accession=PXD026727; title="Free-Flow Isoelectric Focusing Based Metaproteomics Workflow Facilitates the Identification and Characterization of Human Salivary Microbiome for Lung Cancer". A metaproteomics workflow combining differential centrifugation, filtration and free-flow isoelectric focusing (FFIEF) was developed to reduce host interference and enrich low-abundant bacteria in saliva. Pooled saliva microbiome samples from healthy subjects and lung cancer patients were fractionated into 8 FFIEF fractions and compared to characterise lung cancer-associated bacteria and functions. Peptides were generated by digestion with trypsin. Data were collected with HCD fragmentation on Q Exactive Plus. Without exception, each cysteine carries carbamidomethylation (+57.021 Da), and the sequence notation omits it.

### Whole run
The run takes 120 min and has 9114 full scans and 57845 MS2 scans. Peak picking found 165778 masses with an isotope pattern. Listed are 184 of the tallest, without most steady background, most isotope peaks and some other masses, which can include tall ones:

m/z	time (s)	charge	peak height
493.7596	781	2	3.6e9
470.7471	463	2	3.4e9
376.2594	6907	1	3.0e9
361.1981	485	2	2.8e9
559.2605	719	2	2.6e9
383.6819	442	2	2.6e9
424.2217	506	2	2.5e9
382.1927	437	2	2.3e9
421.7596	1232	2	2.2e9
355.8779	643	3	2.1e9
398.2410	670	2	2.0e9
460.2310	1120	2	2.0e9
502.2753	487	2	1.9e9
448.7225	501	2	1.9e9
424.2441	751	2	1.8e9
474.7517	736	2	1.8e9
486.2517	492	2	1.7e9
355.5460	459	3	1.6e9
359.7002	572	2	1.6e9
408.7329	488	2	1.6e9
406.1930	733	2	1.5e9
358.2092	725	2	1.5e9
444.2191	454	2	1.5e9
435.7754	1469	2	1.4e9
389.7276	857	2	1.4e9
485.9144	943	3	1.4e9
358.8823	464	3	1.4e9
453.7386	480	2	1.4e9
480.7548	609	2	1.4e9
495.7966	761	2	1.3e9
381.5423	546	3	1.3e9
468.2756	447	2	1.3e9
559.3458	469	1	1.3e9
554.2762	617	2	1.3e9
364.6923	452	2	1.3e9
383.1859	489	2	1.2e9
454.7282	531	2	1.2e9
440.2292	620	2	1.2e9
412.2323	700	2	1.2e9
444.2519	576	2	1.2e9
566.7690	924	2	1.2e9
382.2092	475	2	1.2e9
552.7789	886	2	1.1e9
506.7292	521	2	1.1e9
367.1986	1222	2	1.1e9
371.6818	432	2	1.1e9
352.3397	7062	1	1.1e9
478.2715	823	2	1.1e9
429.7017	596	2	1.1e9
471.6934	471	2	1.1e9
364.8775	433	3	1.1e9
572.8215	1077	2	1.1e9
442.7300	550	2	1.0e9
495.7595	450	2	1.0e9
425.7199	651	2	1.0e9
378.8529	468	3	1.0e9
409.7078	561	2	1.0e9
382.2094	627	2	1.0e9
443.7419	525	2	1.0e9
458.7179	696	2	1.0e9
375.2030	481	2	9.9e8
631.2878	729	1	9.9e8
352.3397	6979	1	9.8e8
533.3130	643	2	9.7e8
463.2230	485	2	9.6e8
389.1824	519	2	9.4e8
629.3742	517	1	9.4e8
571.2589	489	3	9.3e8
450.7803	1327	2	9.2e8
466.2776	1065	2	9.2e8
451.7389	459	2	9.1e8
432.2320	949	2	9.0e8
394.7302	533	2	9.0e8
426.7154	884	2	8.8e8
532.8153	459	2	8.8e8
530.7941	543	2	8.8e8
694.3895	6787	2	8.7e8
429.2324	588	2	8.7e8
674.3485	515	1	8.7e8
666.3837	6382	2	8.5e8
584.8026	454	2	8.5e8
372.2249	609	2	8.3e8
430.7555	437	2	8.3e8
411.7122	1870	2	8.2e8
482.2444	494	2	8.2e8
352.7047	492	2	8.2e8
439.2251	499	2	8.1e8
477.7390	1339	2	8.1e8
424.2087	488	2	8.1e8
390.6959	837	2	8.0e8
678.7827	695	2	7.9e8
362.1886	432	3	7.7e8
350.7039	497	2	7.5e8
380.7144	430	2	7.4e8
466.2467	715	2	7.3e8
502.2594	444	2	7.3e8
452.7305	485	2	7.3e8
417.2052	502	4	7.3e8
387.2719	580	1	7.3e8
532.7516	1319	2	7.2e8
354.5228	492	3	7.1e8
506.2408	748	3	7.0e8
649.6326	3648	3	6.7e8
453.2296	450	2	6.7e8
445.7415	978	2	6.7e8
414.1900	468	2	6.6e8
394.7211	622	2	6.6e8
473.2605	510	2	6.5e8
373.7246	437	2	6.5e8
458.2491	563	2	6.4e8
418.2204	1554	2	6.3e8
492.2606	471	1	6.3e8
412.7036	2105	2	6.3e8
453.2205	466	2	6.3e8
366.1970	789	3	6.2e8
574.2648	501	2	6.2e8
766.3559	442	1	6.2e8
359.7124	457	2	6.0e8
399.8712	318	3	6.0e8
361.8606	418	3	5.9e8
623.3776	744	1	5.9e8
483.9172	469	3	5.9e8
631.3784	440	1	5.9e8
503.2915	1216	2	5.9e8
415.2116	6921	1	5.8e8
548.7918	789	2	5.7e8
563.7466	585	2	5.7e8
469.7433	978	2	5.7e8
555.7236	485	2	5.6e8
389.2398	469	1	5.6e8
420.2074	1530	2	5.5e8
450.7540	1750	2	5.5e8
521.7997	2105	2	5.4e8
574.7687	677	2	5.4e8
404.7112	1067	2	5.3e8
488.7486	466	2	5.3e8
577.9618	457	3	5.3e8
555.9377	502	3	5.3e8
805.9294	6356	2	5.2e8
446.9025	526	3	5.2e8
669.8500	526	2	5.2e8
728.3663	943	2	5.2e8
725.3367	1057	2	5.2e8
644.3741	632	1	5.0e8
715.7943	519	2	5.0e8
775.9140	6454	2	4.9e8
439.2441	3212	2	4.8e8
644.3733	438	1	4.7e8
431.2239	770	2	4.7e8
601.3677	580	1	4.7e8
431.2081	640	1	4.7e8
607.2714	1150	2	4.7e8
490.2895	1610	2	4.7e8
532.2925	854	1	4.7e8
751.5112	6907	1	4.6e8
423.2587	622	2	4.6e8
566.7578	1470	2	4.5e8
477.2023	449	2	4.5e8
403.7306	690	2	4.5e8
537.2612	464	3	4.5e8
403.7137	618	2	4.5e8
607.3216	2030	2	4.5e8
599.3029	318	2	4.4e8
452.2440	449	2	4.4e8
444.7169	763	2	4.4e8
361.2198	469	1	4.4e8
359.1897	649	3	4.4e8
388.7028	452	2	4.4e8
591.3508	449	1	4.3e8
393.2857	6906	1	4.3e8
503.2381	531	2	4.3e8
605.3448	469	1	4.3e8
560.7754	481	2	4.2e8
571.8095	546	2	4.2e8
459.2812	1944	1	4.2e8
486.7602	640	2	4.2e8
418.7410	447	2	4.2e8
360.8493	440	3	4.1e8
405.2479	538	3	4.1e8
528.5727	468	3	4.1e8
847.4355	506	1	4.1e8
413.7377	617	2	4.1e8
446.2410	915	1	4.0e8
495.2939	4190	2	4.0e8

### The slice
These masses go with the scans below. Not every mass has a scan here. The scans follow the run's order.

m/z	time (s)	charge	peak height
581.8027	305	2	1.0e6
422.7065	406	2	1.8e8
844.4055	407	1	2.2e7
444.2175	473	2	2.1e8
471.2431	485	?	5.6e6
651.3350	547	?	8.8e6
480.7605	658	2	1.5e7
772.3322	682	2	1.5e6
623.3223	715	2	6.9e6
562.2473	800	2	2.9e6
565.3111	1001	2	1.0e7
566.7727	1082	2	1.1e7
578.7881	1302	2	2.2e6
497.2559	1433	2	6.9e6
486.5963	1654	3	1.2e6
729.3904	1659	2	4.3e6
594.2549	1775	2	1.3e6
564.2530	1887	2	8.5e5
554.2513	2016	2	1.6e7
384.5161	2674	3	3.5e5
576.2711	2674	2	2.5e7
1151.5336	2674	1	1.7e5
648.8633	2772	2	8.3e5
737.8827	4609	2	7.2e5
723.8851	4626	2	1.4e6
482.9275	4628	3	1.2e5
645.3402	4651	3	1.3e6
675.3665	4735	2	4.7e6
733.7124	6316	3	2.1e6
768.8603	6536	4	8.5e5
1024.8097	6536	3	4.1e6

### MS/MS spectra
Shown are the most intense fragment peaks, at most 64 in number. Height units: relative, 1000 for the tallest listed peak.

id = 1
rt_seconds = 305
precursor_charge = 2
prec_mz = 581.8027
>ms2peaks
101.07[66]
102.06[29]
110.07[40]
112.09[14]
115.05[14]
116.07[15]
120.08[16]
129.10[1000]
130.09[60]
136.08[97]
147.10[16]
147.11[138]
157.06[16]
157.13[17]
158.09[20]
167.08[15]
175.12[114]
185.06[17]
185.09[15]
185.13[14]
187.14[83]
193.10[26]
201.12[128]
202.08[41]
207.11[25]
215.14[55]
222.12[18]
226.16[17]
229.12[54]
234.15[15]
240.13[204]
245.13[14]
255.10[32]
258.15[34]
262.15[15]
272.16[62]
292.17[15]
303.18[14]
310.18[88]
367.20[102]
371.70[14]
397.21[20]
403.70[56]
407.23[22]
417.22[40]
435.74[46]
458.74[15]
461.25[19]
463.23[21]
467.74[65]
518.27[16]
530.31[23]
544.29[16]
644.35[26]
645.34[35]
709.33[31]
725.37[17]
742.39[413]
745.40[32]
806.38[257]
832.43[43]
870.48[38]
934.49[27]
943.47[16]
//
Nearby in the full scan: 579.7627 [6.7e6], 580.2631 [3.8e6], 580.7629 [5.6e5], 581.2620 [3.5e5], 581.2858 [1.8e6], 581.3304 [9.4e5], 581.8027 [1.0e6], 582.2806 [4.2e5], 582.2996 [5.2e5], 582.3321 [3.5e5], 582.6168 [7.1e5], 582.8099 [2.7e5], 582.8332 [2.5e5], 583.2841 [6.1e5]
Best match: VEKPTM[Oxidation]QASR [90%]
Peaks accounted for: y1 = 175.12, y2 = 262.15, y4 = 461.25, y6 = 709.33, y7 = 806.38, y7++ = 403.70, y8 = 934.49, y8++ = 467.74, b2 = 229.12, y1-NH3 = 158.09, y2-NH3 = 245.13, y5-CH4SO = 544.29, y6-CH4SO = 645.34, y7-CH4SO = 742.39, y7-CH4SO++ = 371.70, y8-CH4SO = 870.48, y8-CH4SO++ = 435.74, y8-H2O++ = 458.74, a2 = 201.12, imm(Q) = 101.07, imm(E) = 102.06, imm(R-NH3) = 112.09

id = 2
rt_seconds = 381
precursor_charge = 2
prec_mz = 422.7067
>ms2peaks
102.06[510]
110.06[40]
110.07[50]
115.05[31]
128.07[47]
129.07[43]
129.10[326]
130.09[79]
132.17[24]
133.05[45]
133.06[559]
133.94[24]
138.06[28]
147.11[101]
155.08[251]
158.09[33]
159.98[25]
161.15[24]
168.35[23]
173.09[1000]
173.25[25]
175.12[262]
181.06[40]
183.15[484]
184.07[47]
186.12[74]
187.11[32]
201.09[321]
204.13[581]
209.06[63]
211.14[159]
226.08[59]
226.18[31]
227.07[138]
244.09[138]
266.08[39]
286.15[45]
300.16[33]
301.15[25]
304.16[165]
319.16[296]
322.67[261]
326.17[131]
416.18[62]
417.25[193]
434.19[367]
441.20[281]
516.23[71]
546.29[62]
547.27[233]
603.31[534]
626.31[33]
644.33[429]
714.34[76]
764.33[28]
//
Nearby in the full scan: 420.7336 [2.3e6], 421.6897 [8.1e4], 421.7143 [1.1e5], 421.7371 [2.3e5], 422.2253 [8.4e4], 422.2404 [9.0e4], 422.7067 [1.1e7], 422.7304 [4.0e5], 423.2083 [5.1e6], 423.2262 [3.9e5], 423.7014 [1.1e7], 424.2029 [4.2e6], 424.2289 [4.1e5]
Best match: AEPIDDGK [99%]
Peaks accounted for: y1 = 147.11, y2 = 204.13, y3 = 319.16, y4 = 434.19, y5 = 547.27, y6 = 644.33, y6++ = 322.67, b2 = 201.09, y1-H2O = 129.10, y1-NH3 = 130.09, y2-H2O = 186.12, y2-NH3 = 187.11, y3-H2O = 301.15, y4-H2O = 416.18, y6-H2O = 626.31, a2 = 173.09, internal PI-CO = 183.15, internal PI = 211.14, internal PID = 326.17, internal PIDD = 441.20, imm(E) = 102.06

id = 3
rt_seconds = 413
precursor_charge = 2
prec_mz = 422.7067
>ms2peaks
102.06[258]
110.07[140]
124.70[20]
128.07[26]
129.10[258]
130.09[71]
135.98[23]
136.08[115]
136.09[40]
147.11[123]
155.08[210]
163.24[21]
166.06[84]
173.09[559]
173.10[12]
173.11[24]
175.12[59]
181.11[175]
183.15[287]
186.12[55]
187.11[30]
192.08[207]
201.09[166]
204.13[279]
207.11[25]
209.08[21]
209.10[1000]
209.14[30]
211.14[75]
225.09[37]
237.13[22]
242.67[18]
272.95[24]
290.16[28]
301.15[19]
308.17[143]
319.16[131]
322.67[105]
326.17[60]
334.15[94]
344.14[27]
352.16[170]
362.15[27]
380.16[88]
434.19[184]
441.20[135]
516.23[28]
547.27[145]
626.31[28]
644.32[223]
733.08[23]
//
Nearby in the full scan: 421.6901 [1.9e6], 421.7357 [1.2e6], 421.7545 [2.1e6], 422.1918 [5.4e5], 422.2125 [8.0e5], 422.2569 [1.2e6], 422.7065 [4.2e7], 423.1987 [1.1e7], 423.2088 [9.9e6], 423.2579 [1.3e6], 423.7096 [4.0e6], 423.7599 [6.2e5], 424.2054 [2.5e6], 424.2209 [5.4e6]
Same precursor as scan 2. The peaks in common include that scan's b2, y1, y2, y3, y4, y5, y6 and y6++.
Best match: AEPIDDGK [99%]
Peaks accounted for: y1 = 147.11, y2 = 204.13, y3 = 319.16, y4 = 434.19, y5 = 547.27, y6 = 644.32, y6++ = 322.67, b2 = 201.09, y1-H2O = 129.10, y1-NH3 = 130.09, y2-H2O = 186.12, y2-NH3 = 187.11, y3-H2O = 301.15, y4-NH3++ = 209.08, y6-H2O = 626.31, a2 = 173.09, internal PID = 326.17, internal IDD = 344.14, internal PIDD = 441.20, imm(E) = 102.06

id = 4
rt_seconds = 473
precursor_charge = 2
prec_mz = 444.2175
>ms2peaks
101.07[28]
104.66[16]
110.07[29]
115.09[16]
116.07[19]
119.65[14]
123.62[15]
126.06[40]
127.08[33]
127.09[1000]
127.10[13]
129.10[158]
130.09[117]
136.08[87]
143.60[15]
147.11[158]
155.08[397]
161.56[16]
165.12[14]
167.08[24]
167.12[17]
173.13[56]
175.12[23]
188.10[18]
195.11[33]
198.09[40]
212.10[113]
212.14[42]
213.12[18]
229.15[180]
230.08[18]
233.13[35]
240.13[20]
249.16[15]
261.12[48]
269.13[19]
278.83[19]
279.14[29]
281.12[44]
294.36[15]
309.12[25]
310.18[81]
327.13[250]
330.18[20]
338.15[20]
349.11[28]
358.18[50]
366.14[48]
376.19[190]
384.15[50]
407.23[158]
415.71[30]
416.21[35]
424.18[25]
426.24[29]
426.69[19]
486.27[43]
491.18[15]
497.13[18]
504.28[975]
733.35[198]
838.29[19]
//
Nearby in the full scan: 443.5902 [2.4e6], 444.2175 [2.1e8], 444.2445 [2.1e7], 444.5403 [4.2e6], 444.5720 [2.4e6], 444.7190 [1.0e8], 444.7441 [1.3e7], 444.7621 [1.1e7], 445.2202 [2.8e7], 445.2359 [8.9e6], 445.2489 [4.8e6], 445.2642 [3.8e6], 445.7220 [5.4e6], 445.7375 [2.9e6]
Best match: GPGGDPPYK [99%]
Peaks accounted for: y1 = 147.11, y2 = 310.18, y3 = 407.23, y4 = 504.28, y7 = 733.35, y8++ = 415.71, b2 = 155.08, b3 = 212.10, b4 = 269.13, b5 = 384.15, y1-H2O = 129.10, y1-NH3 = 130.09, y4-H2O = 486.27, y7-H2O++ = 358.18, b5-H2O = 366.14, a2 = 127.09, internal PP-CO = 167.12, internal PP = 195.11, internal GGD = 230.08, internal PY-CO = 233.13, internal PY = 261.12, internal PGGD = 327.13, internal PGGDP = 424.18, imm(Y) = 136.08

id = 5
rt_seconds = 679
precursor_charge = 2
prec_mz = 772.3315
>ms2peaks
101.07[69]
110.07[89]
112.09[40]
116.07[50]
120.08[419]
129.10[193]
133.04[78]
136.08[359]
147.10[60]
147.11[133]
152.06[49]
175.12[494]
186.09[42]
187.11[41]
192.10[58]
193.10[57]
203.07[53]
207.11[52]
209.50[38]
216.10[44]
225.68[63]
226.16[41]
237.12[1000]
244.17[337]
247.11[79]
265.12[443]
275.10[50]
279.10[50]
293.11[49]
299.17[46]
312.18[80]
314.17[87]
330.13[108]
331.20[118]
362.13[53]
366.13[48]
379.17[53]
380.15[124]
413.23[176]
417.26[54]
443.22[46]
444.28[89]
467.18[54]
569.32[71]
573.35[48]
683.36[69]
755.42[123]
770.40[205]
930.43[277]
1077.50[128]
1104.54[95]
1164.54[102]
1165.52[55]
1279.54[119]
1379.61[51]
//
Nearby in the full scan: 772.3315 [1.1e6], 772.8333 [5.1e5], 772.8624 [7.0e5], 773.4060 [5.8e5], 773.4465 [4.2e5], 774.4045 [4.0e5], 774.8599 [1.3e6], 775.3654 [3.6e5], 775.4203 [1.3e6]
Best match: TYDSFCSNGVTHR [99%]
Peaks accounted for: y1 = 175.12, y2 = 312.18, y3 = 413.23, y5 = 569.32, y6 = 683.36, y7 = 770.40, y8 = 930.43, y9 = 1077.50, y10 = 1164.54, y11 = 1279.54, b2 = 265.12, b3 = 380.15, b4 = 467.18, b2-H2O = 247.11, b3-H2O = 362.13, a2 = 237.12, internal DS = 203.07, internal YD = 279.10, internal YDS = 366.13, imm(H) = 110.07, imm(R-NH3) = 112.09, imm(F) = 120.08, imm(C(cam)) = 133.04, imm(Y) = 136.08, y10 M+1 = 1165.52

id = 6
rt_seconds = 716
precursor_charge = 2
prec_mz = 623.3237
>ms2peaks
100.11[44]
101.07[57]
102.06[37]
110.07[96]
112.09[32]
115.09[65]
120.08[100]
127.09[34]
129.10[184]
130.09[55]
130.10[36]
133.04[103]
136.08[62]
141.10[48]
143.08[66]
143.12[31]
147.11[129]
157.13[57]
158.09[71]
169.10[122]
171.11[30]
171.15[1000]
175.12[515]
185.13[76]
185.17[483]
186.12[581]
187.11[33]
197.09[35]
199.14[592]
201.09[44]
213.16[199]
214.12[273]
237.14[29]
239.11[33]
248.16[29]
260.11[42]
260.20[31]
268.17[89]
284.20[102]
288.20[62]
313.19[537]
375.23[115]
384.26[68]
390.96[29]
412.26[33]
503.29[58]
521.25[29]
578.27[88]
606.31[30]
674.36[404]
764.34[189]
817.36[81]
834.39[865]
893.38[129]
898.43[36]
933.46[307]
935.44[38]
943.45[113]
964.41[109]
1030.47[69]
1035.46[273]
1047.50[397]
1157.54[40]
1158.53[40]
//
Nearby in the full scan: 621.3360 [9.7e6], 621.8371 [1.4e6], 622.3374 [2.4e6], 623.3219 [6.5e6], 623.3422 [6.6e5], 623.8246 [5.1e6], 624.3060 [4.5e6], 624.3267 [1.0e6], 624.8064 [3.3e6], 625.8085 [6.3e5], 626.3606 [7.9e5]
Best match: VVNVCGNQSIR [99%]
Peaks accounted for: y1 = 175.12, y2 = 288.20, y3 = 375.23, y4 = 503.29, y6 = 674.36, y7 = 834.39, y8 = 933.46, y9 = 1047.50, b2 = 199.14, b3 = 313.19, b4 = 412.26, y1-NH3 = 158.09, y7-NH3 = 817.36, y9-NH3 = 1030.47, a2 = 171.15, a4 = 384.26, internal VN-CO = 186.12, internal VN = 214.12, internal VC = 260.11, imm(Q) = 101.07, imm(R-NH3) = 112.09, imm(C(cam)) = 133.04

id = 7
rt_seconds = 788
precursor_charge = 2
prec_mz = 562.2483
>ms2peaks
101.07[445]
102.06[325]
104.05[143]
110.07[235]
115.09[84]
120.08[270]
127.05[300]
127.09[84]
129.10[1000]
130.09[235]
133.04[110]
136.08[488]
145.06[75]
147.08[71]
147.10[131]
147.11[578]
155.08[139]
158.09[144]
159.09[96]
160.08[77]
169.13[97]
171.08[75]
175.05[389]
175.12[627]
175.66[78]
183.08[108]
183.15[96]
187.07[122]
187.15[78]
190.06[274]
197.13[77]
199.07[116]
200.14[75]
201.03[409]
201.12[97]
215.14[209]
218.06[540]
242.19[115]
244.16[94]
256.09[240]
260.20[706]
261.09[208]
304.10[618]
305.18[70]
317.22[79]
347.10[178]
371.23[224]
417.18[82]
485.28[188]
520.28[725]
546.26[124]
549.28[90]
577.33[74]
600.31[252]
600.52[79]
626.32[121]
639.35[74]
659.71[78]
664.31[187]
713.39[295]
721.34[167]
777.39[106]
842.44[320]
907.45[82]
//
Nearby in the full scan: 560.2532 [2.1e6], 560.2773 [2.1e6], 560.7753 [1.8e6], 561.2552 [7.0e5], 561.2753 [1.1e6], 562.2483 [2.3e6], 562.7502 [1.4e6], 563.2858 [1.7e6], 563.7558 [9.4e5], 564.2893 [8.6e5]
Best match: GCELDNIM[Oxidation]R [99%]
Peaks accounted for: y1 = 175.12, y4 = 549.28, y5 = 664.31, y6 = 777.39, b2 = 218.06, b3 = 347.10, y1-NH3 = 158.09, y3-CH4SO = 371.23, y4-CH4SO = 485.28, y5-CH4SO = 600.31, y6-CH4SO = 713.39, y7-CH4SO = 842.44, a2 = 190.06, imm(E) = 102.06, imm(M) = 104.05, imm(C(cam)) = 133.04

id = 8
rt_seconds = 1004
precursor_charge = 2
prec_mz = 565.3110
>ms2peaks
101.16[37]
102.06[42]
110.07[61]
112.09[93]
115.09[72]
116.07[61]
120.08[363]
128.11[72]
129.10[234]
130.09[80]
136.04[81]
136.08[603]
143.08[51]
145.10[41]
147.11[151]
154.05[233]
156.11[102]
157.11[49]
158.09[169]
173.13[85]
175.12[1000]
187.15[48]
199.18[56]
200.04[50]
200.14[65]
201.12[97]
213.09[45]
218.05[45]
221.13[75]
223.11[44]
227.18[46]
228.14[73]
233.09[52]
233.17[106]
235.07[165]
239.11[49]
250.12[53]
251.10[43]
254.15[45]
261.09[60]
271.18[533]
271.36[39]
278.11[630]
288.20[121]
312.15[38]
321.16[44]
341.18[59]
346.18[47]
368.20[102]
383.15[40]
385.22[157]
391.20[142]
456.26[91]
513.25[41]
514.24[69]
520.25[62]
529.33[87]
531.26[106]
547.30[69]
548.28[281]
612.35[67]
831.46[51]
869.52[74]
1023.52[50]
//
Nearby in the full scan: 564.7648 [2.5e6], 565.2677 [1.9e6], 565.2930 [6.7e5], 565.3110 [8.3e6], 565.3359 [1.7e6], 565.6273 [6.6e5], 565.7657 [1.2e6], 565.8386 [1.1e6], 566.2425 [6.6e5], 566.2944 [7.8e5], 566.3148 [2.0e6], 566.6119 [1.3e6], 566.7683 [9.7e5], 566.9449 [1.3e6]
Best match: unidentified

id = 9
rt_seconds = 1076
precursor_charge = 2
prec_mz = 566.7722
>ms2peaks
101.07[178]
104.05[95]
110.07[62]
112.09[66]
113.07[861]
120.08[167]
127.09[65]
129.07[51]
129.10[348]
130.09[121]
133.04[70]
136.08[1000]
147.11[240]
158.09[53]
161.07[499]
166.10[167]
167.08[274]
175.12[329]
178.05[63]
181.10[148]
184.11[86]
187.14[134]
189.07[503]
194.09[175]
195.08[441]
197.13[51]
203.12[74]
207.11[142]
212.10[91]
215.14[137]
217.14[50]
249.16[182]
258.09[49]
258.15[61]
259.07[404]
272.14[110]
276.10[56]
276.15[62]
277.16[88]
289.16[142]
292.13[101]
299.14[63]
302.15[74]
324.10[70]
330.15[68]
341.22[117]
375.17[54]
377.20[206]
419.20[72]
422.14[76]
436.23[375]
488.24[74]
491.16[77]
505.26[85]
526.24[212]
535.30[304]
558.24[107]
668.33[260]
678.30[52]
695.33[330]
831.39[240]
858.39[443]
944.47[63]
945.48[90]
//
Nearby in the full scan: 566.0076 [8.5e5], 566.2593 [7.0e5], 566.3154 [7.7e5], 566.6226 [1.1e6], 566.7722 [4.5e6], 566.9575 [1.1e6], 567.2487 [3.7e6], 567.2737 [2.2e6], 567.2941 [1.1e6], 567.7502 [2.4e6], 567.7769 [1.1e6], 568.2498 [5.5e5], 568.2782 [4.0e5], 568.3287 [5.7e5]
Best match: GMLYYQTEK [99%]
Peaks accounted for: y1 = 147.11, y2 = 276.15, y3 = 377.20, y4 = 505.26, y5 = 668.33, y6 = 831.39, y7 = 944.47, b2 = 189.07, b3 = 302.15, y1-H2O = 129.10, y1-NH3 = 130.09, y2-H2O = 258.15, y4-NH3 = 488.24, a2 = 161.07, imm(Q) = 101.07, imm(M) = 104.05, imm(Y) = 136.08

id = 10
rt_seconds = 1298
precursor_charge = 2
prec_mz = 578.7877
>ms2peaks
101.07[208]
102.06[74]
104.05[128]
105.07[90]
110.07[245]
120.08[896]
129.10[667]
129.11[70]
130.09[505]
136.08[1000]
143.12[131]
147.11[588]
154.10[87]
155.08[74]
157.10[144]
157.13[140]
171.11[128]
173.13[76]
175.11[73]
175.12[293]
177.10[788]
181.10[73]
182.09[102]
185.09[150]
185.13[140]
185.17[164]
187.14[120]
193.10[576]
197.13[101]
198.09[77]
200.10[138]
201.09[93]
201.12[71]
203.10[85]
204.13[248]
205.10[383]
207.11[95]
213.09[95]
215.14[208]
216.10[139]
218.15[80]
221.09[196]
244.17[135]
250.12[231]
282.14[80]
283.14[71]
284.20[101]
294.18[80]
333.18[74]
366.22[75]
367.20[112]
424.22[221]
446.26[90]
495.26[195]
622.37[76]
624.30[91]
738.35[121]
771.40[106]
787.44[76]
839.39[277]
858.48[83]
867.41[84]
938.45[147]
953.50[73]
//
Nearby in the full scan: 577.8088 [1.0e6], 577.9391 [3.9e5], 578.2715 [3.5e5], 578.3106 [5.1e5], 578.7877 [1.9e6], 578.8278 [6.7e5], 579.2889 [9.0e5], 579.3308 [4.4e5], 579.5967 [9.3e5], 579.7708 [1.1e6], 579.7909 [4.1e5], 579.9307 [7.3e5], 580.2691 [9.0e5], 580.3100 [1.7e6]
Best match: GFITNEAGYGK [99%]
Peaks accounted for: y1 = 147.11, y2 = 204.13, y3 = 367.20, y4 = 424.22, y5 = 495.26, y6 = 624.30, y7 = 738.35, y8 = 839.39, b2 = 205.10, y1-H2O = 129.10, y1-NH3 = 130.09, a2 = 177.10, internal IT-CO = 187.14, internal GY-CO = 193.10, internal IT-H2O = 197.13, internal TN-H2O = 198.09, internal EA = 201.09, internal IT = 215.14, internal TN = 216.10, internal GY = 221.09, imm(E) = 102.06, imm(F) = 120.08, imm(Y) = 136.08

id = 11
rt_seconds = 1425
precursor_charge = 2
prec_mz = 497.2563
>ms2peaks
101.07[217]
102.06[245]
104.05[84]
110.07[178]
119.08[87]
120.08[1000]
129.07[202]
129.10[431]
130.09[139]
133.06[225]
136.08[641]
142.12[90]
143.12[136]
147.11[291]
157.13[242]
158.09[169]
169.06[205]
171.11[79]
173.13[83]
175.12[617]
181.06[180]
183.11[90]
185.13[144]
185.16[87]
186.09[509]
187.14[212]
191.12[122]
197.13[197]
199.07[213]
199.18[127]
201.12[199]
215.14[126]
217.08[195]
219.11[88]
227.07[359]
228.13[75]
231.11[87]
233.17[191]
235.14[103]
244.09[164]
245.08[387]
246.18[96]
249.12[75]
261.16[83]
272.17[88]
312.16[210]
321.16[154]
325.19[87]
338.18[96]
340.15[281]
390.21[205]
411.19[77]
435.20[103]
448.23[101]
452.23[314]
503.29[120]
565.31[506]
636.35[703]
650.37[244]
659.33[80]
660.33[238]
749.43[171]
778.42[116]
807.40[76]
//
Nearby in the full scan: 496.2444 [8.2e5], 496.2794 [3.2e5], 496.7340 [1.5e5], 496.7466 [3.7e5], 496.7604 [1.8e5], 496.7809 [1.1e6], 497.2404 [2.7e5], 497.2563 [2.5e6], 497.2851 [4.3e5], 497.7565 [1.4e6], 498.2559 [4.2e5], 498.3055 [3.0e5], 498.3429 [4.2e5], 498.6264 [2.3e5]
Best match: EDIALNYR [99%]
Peaks accounted for: y1 = 175.12, y2 = 338.18, y3 = 452.23, y4 = 565.31, y5 = 636.35, y6 = 749.43, b2 = 245.08, y1-NH3 = 158.09, y2-NH3 = 321.16, y3-NH3 = 435.20, b2-H2O = 227.07, b3-H2O = 340.15, b4-H2O = 411.19, a1 = 102.06, a2 = 217.08, imm(Y) = 136.08

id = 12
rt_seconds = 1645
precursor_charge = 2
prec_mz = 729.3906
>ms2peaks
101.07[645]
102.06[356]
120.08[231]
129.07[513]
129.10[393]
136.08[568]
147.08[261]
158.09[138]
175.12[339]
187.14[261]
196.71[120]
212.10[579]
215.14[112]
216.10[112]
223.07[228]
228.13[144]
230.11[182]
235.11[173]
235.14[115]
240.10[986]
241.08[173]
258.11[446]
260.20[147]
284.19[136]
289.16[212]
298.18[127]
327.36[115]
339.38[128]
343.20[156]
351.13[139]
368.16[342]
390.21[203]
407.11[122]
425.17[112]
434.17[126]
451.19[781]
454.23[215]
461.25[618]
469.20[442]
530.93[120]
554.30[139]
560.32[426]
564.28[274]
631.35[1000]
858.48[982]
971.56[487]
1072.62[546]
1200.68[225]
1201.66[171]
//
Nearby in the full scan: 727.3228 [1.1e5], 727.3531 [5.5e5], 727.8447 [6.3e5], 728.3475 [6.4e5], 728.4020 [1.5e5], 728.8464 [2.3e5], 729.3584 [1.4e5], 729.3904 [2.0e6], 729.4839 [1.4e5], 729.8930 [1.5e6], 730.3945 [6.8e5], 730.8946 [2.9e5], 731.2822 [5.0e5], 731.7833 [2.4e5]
Best match: EQQTLQVAVATGGR [99%]
Peaks accounted for: y1 = 175.12, y3 = 289.16, y4 = 390.21, y5 = 461.25, y6 = 560.32, y7 = 631.35, y9 = 858.48, y10 = 971.56, y11 = 1072.62, y12 = 1200.68, b2 = 258.11, y1-NH3 = 158.09, b2-H2O = 240.10, b2-NH3 = 241.08, b3-H2O = 368.16, b4-H2O = 469.20, a1 = 102.06, a2 = 230.11, internal TL-CO = 187.14, internal TL = 215.14, internal TGG = 216.10, internal QV = 228.13, internal QTL = 343.20, imm(Q) = 101.07

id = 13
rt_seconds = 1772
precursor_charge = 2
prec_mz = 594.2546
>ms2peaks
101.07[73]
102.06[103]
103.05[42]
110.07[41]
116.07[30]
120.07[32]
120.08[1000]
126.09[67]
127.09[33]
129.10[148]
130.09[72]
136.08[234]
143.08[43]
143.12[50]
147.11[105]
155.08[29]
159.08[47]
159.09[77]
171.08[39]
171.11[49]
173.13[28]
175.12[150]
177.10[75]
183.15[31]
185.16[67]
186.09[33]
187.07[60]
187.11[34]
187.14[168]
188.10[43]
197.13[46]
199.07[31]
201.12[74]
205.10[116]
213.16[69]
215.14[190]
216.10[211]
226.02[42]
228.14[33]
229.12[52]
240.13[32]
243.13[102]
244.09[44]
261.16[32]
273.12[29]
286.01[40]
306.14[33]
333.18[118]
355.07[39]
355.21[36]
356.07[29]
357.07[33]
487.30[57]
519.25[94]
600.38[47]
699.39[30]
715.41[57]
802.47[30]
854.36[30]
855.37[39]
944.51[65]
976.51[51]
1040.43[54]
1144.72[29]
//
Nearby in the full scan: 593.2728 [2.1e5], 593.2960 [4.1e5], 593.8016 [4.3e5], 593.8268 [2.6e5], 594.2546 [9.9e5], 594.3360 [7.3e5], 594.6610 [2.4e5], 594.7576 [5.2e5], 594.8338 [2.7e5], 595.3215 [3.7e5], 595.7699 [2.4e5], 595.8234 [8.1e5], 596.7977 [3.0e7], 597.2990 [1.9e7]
Best match: FGEDGYWGEK [99%]
Peaks accounted for: y1 = 147.11, y3 = 333.18, y4 = 519.25, y7 = 854.36, y9 = 1040.43, b2 = 205.10, y1-H2O = 129.10, y1-NH3 = 130.09, a2 = 177.10, a3 = 306.14, imm(E) = 102.06, imm(F) = 120.08, imm(Y) = 136.08, imm(W) = 159.09

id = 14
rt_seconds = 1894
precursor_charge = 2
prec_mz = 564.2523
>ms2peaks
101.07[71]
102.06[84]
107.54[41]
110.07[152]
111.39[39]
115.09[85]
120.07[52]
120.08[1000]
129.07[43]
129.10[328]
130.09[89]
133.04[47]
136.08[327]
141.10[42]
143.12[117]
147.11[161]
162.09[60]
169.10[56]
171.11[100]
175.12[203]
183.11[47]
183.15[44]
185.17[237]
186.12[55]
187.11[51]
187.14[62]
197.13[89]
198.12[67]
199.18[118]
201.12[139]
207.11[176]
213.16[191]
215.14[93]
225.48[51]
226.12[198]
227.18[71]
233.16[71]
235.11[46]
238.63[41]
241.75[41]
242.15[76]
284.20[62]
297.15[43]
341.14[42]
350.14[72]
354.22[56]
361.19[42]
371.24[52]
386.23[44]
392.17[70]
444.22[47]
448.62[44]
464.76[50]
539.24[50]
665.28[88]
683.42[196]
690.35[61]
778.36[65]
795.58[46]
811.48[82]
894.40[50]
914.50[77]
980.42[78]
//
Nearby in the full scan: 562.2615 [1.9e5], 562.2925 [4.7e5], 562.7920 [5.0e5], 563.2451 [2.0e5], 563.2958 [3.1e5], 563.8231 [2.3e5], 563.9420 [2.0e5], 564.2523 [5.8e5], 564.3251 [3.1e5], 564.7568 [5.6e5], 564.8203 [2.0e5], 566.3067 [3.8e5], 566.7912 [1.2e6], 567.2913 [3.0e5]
Best match: unassigned

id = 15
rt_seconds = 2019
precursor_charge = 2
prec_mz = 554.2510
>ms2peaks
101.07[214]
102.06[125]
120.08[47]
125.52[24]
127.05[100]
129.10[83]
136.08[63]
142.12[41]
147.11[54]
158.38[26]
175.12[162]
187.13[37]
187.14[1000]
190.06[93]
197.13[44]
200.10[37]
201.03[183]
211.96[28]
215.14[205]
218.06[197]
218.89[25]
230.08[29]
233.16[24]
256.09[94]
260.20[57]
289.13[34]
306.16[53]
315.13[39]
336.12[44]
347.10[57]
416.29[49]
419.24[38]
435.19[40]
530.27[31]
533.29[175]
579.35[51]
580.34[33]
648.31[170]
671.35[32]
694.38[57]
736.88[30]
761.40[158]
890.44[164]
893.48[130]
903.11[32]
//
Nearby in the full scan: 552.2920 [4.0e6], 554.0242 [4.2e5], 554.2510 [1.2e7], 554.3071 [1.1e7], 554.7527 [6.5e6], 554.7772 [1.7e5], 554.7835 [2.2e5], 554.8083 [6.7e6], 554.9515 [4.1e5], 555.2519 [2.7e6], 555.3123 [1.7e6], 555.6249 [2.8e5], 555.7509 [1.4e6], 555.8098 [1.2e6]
Against scan 7, this peptide measures about 15.99 Da lighter. Shared peaks include that scan's b2, b3 and y1. Shifted by that mass: scan 7's y4 to 533.29, y5 to 648.31, y6 to 761.40.
Best match: GCELDNIMR [99%]
Peaks accounted for: y1 = 175.12, y2 = 306.16, y3 = 419.24, y4 = 533.29, y5 = 648.31, y6 = 761.40, y7 = 890.44, b2 = 218.06, b3 = 347.10, y2-NH3 = 289.13, a2 = 190.06, imm(E) = 102.06

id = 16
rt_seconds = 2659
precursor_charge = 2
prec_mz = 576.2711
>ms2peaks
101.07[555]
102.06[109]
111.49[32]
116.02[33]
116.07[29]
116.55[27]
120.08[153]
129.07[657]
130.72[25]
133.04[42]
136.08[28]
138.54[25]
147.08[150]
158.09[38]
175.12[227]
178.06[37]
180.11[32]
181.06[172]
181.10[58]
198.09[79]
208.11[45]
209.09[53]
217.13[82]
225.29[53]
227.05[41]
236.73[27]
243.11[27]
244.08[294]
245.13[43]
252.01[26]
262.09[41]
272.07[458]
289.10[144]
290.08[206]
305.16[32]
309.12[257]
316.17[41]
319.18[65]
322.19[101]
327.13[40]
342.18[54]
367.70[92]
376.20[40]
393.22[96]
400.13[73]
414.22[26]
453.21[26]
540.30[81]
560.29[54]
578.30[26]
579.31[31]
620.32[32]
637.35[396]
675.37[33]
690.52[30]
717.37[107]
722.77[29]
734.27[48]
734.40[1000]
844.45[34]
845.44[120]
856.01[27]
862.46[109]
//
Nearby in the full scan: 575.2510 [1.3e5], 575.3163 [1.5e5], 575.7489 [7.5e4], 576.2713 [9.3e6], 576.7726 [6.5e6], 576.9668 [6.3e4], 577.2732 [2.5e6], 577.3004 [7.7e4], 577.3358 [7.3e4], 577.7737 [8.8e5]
Best match: ECQPPFAFR [99%]
Peaks accounted for: y1 = 175.12, y2 = 322.19, y3 = 393.22, y4 = 540.30, y5 = 637.35, y5++ = 319.18, y6 = 734.40, y6++ = 367.70, y7 = 862.46, b2 = 290.08, y1-NH3 = 158.09, y2-NH3 = 305.16, y3-NH3 = 376.20, y5-NH3 = 620.32, y6-NH3 = 717.37, y7-NH3 = 845.44, b2-H2O = 272.07, b3-H2O = 400.13, a1 = 102.06, a2 = 262.09, internal PF-CO = 217.13, internal PF = 245.13, internal CQ = 289.10, internal PFA = 316.17, internal PPF = 342.18, internal PPFAF = 560.29, imm(Q) = 101.07, imm(F) = 120.08, imm(C(cam)) = 133.04

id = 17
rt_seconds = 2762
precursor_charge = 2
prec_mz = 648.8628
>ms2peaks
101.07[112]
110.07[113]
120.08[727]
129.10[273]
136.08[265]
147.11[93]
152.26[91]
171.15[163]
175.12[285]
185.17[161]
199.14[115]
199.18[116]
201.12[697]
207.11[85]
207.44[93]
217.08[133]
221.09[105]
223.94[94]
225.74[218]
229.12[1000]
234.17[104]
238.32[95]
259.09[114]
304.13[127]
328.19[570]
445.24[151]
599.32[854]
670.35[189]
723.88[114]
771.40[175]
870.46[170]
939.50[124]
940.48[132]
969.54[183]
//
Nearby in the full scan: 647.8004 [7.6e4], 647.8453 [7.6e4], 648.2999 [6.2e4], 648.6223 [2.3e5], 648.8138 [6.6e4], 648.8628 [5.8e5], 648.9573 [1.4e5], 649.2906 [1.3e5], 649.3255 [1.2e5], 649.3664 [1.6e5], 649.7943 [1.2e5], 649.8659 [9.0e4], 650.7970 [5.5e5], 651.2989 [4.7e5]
Best match: DLVVVTAPGPGSGK [99%]
Peaks accounted for: y1 = 147.11, y5 = 445.24, y7 = 599.32, y8 = 670.35, y9 = 771.40, y10 = 870.46, y11 = 969.54, b2 = 229.12, b3 = 328.19, y1-H2O = 129.10, a2 = 201.12, internal VV-CO = 171.15, internal VV = 199.14

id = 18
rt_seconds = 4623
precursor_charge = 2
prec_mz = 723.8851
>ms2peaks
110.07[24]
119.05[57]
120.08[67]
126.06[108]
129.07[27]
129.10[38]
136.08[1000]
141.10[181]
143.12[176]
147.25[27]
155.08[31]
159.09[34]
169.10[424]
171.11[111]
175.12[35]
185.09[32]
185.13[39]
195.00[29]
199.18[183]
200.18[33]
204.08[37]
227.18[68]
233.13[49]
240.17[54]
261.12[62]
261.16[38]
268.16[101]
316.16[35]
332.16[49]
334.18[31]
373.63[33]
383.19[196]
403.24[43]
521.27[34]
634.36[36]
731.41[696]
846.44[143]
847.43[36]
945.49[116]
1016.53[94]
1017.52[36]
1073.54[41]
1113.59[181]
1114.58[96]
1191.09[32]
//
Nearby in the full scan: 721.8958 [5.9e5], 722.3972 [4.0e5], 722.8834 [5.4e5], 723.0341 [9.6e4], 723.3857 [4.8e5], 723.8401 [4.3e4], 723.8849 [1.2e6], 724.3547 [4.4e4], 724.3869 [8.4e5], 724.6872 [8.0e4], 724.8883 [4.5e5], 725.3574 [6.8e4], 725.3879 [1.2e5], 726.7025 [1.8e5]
Best match: GLYPAVDPLASTSR [99%]
Peaks accounted for: y1 = 175.12, y5 = 521.27, y6 = 634.36, y7 = 731.41, y8 = 846.44, y9 = 945.49, y10 = 1016.53, y11 = 1113.59, b2 = 171.11, b3 = 334.18, b3-H2O = 316.16, a2 = 143.12, internal PA-CO = 141.10, internal PA = 169.10, internal LA = 185.13, internal YP-CO = 233.13, internal YP = 261.12, internal PAV = 268.16, internal YPA = 332.16, internal PAVD = 383.19, imm(Y) = 136.08, y10 M+1 = 1017.52, y11 M+1 = 1114.58

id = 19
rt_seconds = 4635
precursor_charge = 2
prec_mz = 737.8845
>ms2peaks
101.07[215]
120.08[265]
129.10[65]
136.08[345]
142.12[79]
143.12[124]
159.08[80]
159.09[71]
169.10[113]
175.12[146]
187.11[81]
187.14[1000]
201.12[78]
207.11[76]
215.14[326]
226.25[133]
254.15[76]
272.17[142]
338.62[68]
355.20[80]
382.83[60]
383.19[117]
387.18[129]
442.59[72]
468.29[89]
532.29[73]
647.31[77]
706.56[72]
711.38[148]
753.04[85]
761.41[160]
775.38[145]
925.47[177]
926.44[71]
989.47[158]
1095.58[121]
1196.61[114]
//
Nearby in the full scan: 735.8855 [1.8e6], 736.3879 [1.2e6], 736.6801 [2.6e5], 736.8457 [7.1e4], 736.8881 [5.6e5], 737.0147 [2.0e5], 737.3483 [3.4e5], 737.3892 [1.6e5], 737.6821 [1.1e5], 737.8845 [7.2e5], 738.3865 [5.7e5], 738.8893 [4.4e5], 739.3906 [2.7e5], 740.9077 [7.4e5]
Best match: TLTGLDVQDM[Oxidation]LPR [99%]
Peaks accounted for: y1 = 175.12, y2 = 272.17, y4 = 532.29, y5 = 647.31, y6 = 775.38, y8 = 989.47, b2 = 215.14, y6-CH4SO = 711.38, y10-CH4SO = 1095.58, y11-CH4SO = 1196.61, b4-H2O = 355.20, b5-H2O = 468.29, b9-H2O = 925.47, b9-NH3 = 926.44, a2 = 187.14, internal TG = 159.08, internal TGLD = 387.18, imm(Q) = 101.07

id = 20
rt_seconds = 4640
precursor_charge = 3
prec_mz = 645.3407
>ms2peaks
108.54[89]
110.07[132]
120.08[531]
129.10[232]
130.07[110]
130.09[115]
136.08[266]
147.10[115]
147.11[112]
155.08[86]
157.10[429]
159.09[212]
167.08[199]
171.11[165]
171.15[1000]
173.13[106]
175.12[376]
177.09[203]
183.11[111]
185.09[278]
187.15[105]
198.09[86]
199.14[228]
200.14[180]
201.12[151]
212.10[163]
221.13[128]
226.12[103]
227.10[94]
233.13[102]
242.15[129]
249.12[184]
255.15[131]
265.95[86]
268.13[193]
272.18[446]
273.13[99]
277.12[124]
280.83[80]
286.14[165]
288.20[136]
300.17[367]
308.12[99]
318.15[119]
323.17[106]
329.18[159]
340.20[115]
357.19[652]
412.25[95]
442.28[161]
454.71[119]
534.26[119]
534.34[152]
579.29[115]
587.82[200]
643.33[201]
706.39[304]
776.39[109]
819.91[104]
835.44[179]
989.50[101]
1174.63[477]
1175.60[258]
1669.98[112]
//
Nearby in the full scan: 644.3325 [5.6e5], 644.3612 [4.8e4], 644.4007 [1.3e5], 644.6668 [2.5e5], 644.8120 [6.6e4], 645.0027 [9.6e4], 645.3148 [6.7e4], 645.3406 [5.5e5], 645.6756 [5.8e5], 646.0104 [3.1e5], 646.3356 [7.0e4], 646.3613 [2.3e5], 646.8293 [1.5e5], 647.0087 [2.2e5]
Best match: VVPSTFEPNKEGDFVLR [99%]
Peaks accounted for: y1 = 175.12, y2 = 288.20, y4 = 534.34, y6 = 706.39, y7 = 835.44, y10 = 1174.63, y10++ = 587.82, y13++ = 776.39, y14++ = 819.91, y15+++ = 579.29, b2 = 199.14, b12++ = 643.33, a2 = 171.15, internal PST-H2O = 268.13, internal PST = 286.14, internal PNK = 340.20, imm(F) = 120.08

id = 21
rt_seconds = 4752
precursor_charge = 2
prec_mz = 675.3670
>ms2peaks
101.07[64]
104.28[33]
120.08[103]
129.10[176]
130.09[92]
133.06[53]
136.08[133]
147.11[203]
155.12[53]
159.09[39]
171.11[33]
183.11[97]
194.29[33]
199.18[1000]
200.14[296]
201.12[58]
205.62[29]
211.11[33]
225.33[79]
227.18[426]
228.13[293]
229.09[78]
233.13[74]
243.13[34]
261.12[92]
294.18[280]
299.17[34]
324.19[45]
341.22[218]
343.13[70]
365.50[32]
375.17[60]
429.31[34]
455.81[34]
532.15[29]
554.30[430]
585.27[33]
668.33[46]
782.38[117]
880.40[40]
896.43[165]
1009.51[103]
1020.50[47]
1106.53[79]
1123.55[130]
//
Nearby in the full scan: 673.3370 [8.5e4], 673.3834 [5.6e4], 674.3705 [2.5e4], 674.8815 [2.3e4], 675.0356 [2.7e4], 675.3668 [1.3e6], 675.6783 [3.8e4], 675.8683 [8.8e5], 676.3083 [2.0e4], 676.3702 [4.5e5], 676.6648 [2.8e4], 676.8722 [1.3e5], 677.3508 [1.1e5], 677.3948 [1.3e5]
Best match: ILNLNNNPYFK [99%]
Peaks accounted for: y1 = 147.11, y2 = 294.18, y4 = 554.30, y6 = 782.38, y7 = 896.43, y8 = 1009.51, y9 = 1123.55, b2 = 227.18, b3 = 341.22, y1-H2O = 129.10, y1-NH3 = 130.09, y9-NH3 = 1106.53, b3-NH3 = 324.19, a2 = 199.18, internal LN-CO = 200.14, internal LN = 228.13, internal NN = 229.09, internal PY-CO = 233.13, internal PY = 261.12, internal NNN = 343.13, internal NPY = 375.17, imm(F) = 120.08, imm(Y) = 136.08

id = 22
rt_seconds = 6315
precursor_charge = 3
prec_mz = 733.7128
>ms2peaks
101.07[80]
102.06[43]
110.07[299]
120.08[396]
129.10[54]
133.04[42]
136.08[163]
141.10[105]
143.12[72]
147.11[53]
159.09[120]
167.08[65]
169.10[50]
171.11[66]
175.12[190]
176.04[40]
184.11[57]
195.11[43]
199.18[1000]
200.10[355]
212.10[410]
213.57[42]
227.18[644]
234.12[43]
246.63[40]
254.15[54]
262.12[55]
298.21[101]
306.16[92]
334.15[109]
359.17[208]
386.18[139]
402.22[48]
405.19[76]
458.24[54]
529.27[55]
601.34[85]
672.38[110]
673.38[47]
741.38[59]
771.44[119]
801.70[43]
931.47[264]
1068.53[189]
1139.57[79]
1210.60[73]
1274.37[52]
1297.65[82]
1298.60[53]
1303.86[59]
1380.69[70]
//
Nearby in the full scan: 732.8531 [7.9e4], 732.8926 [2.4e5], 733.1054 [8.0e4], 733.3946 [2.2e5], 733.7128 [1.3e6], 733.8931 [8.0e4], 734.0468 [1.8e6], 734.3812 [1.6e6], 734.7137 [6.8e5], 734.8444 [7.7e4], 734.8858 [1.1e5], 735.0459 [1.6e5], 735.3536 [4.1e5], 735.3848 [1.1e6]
Best match: LIAPNFVM[Oxidation]SAAHCVANVNVR [99%]
Peaks accounted for: y1 = 175.12, y5 = 601.34, y6 = 672.38, y7 = 771.44, y8 = 931.47, y9 = 1068.53, y10 = 1139.57, y11 = 1210.60, y12 = 1297.65, b2 = 227.18, b3 = 298.21, y13-CH4SO = 1380.69, a2 = 199.18, internal AP-CO = 141.10, internal VA-CO = 143.12, internal AP = 169.10, internal VA = 171.11, internal PN-CO = 184.11, internal PN = 212.10, internal NF-CO = 234.12, internal NF = 262.12, internal PNF = 359.17, internal PNFV = 458.24, imm(H) = 110.07, imm(F) = 120.08, imm(C(cam)) = 133.04, y6 M+1 = 673.38

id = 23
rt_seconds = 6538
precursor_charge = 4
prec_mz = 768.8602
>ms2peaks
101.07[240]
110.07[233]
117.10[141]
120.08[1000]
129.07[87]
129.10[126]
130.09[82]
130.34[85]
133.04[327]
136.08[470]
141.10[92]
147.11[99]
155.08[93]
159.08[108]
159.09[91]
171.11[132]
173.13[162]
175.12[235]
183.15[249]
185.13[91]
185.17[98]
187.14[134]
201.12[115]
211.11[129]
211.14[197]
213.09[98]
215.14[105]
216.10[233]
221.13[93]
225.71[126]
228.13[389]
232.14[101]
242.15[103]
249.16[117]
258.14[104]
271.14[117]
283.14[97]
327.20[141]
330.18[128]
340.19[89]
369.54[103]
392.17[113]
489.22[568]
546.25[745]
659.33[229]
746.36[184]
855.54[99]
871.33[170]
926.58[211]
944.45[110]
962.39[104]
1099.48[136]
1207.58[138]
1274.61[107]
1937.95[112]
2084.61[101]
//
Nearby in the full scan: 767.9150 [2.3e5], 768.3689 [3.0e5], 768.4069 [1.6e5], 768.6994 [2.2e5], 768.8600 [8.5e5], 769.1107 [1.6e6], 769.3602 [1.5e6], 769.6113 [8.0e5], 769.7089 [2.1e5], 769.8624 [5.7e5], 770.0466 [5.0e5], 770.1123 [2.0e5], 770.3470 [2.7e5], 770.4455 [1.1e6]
Best match: GGICNGDGGTPLVCEGLAHGVASFSLGPCGR [90%]
Peaks accounted for: y1 = 175.12, y2 = 232.14, y3 = 392.17, y4 = 489.22, y5 = 546.25, y6 = 659.33, y7 = 746.36, y12 = 1207.58, b3 = 228.13, b12 = 1099.48, b10-H2O = 871.33, internal GP = 155.08, internal GT = 159.08, internal GI = 171.11, internal SL-CO = 173.13, internal PL-CO = 183.15, internal LA = 185.13, internal SL = 201.12, internal PL = 211.14, internal GGT = 216.10, internal GLA = 242.15, internal VAS = 258.14, imm(H) = 110.07, imm(F) = 120.08, imm(C(cam)) = 133.04

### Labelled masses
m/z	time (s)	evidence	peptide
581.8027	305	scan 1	VEKPTM[Oxidation]QASR
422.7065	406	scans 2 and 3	AEPIDDGK
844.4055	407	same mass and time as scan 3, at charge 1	AEPIDDGK
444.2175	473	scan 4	GPGGDPPYK
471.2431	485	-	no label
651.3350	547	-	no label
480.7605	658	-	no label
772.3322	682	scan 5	TYDSFCSNGVTHR
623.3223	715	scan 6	VVNVCGNQSIR
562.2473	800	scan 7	GCELDNIM[Oxidation]R
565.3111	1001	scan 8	no label
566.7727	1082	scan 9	GMLYYQTEK
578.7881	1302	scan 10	GFITNEAGYGK
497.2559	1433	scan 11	EDIALNYR
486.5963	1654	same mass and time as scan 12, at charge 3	EQQTLQVAVATGGR
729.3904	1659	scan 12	EQQTLQVAVATGGR
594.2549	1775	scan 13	FGEDGYWGEK
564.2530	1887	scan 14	no label
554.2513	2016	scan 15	GCELDNIMR
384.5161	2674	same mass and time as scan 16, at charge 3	ECQPPFAFR
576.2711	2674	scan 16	ECQPPFAFR
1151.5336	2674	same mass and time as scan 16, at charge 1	ECQPPFAFR
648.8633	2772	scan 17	DLVVVTAPGPGSGK
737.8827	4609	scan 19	TLTGLDVQDM[Oxidation]LPR
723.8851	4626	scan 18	GLYPAVDPLASTSR
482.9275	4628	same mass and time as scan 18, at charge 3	GLYPAVDPLASTSR
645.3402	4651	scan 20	VVPSTFEPNKEGDFVLR
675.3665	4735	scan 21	ILNLNNNPYFK
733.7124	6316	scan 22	LIAPNFVM[Oxidation]SAAHCVANVNVR
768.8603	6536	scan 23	GGICNGDGGTPLVCEGLAHGVASFSLGPCGR
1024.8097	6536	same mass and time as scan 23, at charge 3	GGICNGDGGTPLVCEGLAHGVASFSLGPCGR